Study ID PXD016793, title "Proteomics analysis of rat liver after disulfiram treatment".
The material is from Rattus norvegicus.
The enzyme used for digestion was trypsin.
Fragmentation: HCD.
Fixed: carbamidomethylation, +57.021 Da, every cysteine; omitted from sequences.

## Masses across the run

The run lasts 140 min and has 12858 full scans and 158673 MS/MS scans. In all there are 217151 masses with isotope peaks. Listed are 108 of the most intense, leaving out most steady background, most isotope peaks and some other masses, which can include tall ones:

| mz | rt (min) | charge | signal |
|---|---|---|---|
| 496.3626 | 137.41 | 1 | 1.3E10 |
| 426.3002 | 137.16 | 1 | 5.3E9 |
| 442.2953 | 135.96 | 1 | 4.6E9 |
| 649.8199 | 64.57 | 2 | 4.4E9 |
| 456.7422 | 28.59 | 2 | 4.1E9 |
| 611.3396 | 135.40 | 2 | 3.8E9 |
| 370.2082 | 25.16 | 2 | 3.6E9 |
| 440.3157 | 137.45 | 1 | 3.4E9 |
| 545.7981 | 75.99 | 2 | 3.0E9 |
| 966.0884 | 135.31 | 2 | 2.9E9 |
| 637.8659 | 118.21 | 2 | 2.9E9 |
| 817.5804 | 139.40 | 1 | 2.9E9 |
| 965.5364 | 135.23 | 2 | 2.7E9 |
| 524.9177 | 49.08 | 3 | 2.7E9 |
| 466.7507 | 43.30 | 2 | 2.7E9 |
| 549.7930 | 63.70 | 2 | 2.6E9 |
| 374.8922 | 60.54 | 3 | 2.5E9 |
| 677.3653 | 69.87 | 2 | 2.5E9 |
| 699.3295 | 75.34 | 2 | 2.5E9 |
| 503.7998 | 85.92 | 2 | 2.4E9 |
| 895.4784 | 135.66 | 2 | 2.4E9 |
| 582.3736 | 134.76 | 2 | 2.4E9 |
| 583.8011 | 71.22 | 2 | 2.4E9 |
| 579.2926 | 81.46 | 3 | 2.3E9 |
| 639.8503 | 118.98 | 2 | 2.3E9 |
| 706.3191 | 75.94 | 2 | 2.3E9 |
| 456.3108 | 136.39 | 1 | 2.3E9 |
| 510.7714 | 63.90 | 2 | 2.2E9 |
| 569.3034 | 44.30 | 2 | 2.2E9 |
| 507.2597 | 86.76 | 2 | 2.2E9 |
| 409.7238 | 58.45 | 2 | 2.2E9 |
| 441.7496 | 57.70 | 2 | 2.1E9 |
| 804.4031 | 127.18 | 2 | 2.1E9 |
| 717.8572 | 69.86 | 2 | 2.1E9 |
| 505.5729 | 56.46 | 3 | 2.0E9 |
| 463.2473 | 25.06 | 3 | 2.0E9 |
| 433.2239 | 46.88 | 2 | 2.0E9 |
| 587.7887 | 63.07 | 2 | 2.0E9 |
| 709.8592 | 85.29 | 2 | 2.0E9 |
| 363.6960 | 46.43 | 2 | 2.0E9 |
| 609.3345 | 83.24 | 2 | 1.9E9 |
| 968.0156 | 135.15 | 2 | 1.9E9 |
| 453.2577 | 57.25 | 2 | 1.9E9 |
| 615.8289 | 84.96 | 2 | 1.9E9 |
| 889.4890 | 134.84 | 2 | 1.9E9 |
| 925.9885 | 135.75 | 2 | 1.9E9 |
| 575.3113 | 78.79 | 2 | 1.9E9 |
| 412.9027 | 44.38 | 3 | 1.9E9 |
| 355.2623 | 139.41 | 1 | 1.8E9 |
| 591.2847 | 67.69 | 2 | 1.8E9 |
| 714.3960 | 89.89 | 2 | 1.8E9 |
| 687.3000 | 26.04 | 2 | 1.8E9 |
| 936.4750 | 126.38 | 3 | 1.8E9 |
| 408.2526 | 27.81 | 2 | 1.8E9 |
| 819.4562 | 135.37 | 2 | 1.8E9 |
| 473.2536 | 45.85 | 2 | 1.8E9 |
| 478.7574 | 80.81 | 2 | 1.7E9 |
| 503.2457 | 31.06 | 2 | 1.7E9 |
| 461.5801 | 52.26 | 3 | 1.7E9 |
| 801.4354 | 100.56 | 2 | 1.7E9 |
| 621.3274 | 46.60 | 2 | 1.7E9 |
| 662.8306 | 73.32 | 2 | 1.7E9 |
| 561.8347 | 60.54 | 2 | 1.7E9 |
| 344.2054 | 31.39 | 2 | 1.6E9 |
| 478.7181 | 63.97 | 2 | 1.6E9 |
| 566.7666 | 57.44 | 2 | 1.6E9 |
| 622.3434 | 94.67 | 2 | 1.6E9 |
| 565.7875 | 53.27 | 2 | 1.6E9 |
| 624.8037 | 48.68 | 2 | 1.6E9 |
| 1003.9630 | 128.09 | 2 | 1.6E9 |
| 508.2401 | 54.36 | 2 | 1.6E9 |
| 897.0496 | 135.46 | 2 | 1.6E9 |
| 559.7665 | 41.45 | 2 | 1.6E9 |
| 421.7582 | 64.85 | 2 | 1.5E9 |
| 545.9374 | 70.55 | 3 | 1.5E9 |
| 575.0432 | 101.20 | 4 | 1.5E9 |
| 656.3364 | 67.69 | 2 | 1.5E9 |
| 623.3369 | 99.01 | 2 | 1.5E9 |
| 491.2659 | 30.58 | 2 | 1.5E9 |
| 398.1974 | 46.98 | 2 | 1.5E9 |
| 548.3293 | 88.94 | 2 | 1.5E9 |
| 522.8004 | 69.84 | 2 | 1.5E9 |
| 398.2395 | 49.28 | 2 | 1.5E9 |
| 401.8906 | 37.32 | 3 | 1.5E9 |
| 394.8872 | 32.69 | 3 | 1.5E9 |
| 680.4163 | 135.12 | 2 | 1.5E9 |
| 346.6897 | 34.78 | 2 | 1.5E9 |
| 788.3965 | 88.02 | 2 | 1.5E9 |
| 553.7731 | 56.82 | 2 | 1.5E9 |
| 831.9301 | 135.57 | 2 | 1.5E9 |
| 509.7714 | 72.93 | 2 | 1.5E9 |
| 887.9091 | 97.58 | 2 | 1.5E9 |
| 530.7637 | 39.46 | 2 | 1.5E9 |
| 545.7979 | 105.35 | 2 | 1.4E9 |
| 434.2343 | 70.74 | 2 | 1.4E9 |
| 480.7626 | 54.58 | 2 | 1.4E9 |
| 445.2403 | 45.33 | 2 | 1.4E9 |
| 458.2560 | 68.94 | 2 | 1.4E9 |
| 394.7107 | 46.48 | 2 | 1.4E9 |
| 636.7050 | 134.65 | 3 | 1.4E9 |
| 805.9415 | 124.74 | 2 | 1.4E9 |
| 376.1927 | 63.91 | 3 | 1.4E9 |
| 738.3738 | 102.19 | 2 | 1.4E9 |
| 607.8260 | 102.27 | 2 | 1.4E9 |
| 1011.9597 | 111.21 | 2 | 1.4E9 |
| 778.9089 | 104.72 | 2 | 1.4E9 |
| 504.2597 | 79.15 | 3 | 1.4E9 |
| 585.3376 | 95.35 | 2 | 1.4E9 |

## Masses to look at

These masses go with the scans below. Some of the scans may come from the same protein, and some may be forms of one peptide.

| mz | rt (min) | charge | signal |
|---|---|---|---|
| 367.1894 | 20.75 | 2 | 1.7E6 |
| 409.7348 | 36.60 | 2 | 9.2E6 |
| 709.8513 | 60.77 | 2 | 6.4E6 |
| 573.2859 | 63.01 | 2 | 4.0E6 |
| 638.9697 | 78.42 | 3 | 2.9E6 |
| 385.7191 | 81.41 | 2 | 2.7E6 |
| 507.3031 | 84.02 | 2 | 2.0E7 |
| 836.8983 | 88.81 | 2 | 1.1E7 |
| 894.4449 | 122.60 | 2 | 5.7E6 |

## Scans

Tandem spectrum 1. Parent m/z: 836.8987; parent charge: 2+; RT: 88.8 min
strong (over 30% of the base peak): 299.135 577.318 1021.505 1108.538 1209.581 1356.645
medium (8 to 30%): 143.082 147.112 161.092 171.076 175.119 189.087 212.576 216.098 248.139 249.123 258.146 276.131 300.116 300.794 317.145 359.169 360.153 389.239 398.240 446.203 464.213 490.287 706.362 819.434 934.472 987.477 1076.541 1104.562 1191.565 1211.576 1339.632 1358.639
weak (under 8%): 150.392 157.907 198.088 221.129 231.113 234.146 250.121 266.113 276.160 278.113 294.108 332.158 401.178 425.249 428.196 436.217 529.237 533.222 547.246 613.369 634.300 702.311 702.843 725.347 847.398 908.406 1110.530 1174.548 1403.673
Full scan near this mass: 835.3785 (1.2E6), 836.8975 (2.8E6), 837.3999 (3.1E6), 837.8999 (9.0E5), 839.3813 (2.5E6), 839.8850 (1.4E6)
Matched peaks: 147.112 (y1 +K); 389.239 (y3 +LE); 490.287 (y4 +T); 577.318 (y5 +S); 706.362 (y6 +E); 934.472 (y8 +DL); 1021.505 (y9 +S); 1108.538 (y10 +S); 1209.581 (y11 +T); 1356.645 (y12 +F); 189.087 (b2 +TS); 317.145 (b3 +Q); 464.213 (b4 +F); 258.146 (y2-H2O); 1191.565 (y11-H2O); 1339.632 (y12-NH3); 171.076 (b2-H2O); 299.135 (b3-H2O); 300.116 (b3-NH3); 446.203 (b4-H2O); 547.246 (b5-H2O); 161.092 (a2); 436.217 (a4); 198.088 (int. SQ-H2O); 216.098 (int. SQ); 221.129 (int. FT-CO); 231.113 (int. FT-H2O); 249.123 (int. FT)
Best match: TSQFTSSDLESTLEK
Posterior probability: 0.99
Competing matches: none
Protein: Leucine-rich PPR motif-containing protein, mitochondrial (Lrpprc, Q5SGE0)

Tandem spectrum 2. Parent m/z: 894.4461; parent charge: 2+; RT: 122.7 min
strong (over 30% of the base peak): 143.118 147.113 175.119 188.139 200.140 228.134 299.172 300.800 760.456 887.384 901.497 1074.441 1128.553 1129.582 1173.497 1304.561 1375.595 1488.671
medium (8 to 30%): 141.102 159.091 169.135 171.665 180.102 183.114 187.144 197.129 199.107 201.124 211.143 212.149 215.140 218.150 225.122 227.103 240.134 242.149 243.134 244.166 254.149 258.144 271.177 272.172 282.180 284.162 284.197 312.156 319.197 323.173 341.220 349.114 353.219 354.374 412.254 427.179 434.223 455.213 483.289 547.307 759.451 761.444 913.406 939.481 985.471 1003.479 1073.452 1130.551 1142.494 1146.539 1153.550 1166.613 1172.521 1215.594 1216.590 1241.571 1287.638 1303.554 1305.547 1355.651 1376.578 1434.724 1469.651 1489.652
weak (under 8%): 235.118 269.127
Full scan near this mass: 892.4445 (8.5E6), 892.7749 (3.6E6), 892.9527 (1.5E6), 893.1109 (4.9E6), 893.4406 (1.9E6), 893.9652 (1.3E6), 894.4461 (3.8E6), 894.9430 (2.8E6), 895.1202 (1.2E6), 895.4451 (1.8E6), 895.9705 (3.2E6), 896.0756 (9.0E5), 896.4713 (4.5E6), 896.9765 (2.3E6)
Matched peaks: 147.113 (y1 +K); 218.150 (y2 +A); 319.197 (y3 +T); 434.223 (y4 +D); 547.307 (y5 +L); 901.497 (y9); 887.384 (b7); 1142.494 (b10 +PSA); 1241.571 (b11 +V); 200.140 (y2-H2O); 201.124 (y2-NH3)
Best match: (-17.03)-QEFDRLDPSAVLDTAK
Posterior probability: 0.90
Competing matches: none
Protein: Leucine-rich PPR motif-containing protein, mitochondrial (Lrpprc, Q5SGE0)

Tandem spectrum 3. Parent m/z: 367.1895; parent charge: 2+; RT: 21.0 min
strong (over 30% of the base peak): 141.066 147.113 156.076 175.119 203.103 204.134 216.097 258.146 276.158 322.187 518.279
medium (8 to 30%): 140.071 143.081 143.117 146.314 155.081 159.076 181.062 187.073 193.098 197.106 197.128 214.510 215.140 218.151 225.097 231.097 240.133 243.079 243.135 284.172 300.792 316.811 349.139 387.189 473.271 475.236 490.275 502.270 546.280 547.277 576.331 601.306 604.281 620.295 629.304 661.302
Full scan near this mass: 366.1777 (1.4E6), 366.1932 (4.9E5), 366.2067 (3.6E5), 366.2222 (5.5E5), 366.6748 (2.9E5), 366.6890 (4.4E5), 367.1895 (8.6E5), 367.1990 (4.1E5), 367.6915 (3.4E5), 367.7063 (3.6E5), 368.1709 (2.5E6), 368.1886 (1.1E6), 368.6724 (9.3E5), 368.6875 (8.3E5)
Matched peaks: nothing assigned
Best match: unassigned

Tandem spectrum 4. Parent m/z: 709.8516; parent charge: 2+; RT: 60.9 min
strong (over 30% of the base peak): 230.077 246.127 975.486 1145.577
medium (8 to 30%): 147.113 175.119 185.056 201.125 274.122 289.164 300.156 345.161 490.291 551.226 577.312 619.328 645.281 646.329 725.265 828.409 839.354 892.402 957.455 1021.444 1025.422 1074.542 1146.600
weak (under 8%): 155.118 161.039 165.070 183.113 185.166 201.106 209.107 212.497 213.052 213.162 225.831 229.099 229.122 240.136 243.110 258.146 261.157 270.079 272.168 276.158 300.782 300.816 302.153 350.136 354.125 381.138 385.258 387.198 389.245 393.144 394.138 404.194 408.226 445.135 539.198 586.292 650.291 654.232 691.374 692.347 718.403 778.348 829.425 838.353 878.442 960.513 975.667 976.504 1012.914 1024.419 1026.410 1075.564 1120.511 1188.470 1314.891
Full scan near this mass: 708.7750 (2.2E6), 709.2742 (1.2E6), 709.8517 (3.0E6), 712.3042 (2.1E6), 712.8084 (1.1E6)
Matched peaks: 147.113 (y1 +K); 276.158 (y2 +E); 389.245 (y3 +L); 490.291 (y4 +T); 619.328 (y5 +E); 718.403 (y6 +V); 960.513 (y8 +NQ); 1074.542 (y9 +N); 1145.577 (y10 +A); 274.122 (b2 +CI); 345.161 (b3 +A); 258.146 (y2-H2O); 829.425 (y7-NH3); 246.127 (a2)
Best match: CIANNQVETLEK
Posterior probability: 0.99
Competing matches: none
Protein: Leucine-rich PPR motif-containing protein, mitochondrial (Lrpprc, Q5SGE0)
Likely co-fragmented peptide: ADIVENQVM(+15.99)DNR, charge 2, m/z 710.33; its peaks: 175.119 (y1); 289.164 (y2); 300.156 (b3); 404.194 (y3); 551.226 (y4); 892.402 (y7); 1021.444 (y8); 1120.511 (y9)

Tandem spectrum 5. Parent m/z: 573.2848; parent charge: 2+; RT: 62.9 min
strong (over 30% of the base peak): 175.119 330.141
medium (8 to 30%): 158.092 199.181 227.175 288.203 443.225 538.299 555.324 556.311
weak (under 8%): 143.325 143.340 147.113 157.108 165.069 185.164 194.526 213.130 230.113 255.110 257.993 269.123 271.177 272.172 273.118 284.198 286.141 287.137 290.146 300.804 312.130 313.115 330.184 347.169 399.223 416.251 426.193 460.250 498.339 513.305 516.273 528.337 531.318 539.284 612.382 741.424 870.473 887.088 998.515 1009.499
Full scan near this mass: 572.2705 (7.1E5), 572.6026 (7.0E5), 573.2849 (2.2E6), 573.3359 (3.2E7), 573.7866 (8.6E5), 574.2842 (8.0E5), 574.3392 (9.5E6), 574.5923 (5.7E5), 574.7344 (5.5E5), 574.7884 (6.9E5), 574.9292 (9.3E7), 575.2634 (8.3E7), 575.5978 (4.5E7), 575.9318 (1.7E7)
Matched peaks: 175.119 (y1 +R); 272.172 (y2 +P); 498.339 (y4 +LI); 612.382 (y5 +N); 741.424 (y6 +E); 870.473 (y7 +E); 157.108 (y1-H2O); 158.092 (y1-NH3)
Best match: M(+15.99)QEENLIPR
Posterior probability: 0.99
Competing matches: none
Protein: Leucine-rich PPR motif-containing protein, mitochondrial (Lrpprc, Q5SGE0)

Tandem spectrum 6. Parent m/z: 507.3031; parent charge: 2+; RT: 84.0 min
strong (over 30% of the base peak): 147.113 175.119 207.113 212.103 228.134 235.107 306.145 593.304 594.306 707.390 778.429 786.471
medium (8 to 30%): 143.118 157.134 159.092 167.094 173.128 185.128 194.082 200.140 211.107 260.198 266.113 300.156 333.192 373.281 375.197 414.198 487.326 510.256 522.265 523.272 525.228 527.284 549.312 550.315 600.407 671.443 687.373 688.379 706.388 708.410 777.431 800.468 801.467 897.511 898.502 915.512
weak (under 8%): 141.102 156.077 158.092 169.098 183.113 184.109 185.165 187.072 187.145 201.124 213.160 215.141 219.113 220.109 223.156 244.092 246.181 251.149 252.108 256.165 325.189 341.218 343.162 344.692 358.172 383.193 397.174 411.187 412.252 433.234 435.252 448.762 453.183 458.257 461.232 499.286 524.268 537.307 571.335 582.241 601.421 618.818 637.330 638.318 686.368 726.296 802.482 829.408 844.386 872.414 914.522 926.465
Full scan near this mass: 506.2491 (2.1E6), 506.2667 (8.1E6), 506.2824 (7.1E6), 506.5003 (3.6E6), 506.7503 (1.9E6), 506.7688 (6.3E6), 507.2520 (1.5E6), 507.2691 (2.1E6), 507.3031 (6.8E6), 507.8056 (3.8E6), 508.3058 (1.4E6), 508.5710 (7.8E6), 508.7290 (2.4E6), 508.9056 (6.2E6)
Matched peaks: 147.113 (y1 +K); 260.198 (y2 +L); 373.281 (y3 +I); 487.326 (y4 +N); 600.407 (y5 +I); 671.443 (y6 +A); 786.471 (y7 +D); 914.522 (y8 +Q); 228.134 (b2 +VQ); 343.162 (b3 +D); 414.198 (b4 +A); 527.284 (b5 +I); 897.511 (y8-NH3); 448.762 (y8-H2O 2+); 211.107 (b2-NH3); 397.174 (b4-NH3); 510.256 (b5-NH3); 200.140 (a2); 499.286 (a5); 300.156 (int. DAI); 341.218 (int. INI)
Best match: VQDAINILK
Posterior probability: 0.99
Competing matches: none
Protein: Leucine-rich PPR motif-containing protein, mitochondrial (Lrpprc, Q5SGE0)
Likely co-fragmented peptide: AYALAFAER, charge 2, m/z 506.27; its peaks: 175.119 (y1); 235.107 (b2); 306.145 (b3); 375.197 (y3); 522.265 (y4); 593.304 (y5); 637.330 (b6); 706.388 (y6); 777.431 (y7)

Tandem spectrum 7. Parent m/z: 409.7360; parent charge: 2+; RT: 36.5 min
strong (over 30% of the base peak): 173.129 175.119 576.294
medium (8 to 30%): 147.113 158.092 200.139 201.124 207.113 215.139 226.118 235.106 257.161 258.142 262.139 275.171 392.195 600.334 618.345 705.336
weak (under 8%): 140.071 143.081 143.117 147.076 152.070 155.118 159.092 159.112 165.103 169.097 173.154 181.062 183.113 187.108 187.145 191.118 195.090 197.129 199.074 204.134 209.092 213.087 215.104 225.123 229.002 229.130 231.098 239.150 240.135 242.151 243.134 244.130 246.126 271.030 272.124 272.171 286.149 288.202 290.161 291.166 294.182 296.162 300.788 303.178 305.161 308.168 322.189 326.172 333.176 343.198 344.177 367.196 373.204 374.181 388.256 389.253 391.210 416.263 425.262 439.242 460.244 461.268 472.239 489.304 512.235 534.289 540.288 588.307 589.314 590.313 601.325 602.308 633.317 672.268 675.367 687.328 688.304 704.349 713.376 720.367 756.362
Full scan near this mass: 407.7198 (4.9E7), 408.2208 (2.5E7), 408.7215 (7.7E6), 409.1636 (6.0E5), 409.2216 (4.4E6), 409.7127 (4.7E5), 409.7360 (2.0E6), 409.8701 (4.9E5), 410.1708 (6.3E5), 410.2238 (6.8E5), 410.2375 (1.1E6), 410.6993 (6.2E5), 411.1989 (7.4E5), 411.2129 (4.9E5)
Matched peaks: 147.113 (y1 +K); 275.171 (y2 +Q); 388.256 (y3 +I); 489.304 (y4 +T); 618.345 (y5 +E); 201.124 (b2 +SI); 257.161 (y2-H2O); 258.142 (y2-NH3); 600.334 (y5-H2O); 183.113 (b2-H2O); 173.129 (a2); 343.198 (int. TIQ); 472.239 (int. ETIQ)
Best match: SIETIQK
Posterior probability: 0.98
Competing matches: none
Protein: Leucine-rich PPR motif-containing protein, mitochondrial (Lrpprc, Q5SGE0)

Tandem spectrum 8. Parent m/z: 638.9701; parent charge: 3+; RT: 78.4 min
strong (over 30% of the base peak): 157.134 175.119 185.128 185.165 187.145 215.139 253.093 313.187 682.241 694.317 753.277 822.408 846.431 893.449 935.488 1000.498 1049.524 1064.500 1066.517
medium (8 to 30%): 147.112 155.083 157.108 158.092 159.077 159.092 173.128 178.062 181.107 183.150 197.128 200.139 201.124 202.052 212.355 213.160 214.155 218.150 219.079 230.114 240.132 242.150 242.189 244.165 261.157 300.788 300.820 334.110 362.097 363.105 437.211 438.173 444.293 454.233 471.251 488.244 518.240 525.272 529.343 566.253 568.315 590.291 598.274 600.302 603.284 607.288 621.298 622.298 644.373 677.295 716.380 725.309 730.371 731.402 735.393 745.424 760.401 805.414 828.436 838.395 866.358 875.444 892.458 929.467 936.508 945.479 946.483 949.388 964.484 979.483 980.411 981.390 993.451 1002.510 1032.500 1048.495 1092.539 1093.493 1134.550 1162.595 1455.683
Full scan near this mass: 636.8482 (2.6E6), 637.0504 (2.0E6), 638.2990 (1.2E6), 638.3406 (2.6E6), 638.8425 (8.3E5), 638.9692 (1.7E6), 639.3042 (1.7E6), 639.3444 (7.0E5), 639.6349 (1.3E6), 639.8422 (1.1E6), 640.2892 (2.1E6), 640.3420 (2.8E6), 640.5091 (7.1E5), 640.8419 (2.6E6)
Matched peaks: 175.119 (y1 +R); 437.211 (y3 +FD); 566.253 (y4 +E); 694.317 (y5 +Q); 822.408 (y6 +K); 935.488 (y7 +L); 1049.524 (y8 +N); 525.272 (y8 2+); 253.093 (b2 +HD); 438.173 (b4 +NA); 682.241 (b6 +ED); 753.277 (b7 +A); 866.358 (b8 +L); 980.411 (b9 +N); 1093.493 (b10 +L); 157.108 (y1-H2O); 158.092 (y1-NH3); 677.295 (y5-NH3); 1032.500 (y8-NH3); 730.371 (y12-H2O 2+)
Best match: HDNAEDALNLKQEFDR
Posterior probability: 0.99
Competing matches: none
Protein: Leucine-rich PPR motif-containing protein, mitochondrial (Lrpprc, Q5SGE0)

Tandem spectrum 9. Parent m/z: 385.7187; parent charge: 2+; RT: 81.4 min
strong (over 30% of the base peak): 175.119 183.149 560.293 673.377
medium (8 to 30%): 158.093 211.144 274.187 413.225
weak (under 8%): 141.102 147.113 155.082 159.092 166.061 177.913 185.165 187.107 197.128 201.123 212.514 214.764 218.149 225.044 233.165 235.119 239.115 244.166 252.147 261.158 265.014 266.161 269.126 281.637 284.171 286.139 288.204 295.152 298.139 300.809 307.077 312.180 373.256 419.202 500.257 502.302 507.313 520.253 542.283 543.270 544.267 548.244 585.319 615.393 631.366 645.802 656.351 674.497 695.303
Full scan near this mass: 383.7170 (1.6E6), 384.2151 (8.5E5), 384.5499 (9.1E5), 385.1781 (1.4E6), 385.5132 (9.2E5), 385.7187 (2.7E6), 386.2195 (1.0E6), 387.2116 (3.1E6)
Matched peaks: nothing assigned
Best match: none found

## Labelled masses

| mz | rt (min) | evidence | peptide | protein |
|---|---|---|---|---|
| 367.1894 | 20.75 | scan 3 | unknown | - |
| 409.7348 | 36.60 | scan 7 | SIETIQK | Lrpprc |
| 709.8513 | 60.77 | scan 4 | CIANNQVETLEK | Lrpprc |
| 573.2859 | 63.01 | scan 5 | M(+15.99)QEENLIPR | Lrpprc |
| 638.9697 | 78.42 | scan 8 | HDNAEDALNLKQEFDR | Lrpprc |
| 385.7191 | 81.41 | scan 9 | unknown | - |
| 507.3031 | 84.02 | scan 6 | VQDAINILK | Lrpprc |
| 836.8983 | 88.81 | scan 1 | TSQFTSSDLESTLEK | Lrpprc |
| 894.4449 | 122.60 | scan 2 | (-17.03)-QEFDRLDPSAVLDTAK | Lrpprc |

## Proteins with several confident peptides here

- Scans 1, 2, 4, 5, 6, 7 and 8: 7 peptides of Leucine-rich PPR motif-containing protein, mitochondrial (Lrpprc, Q5SGE0). These scans cover residues 655-669, 723-749, 763-771, 929-940, 980-988 and 1156-1162 of its 1392 residues.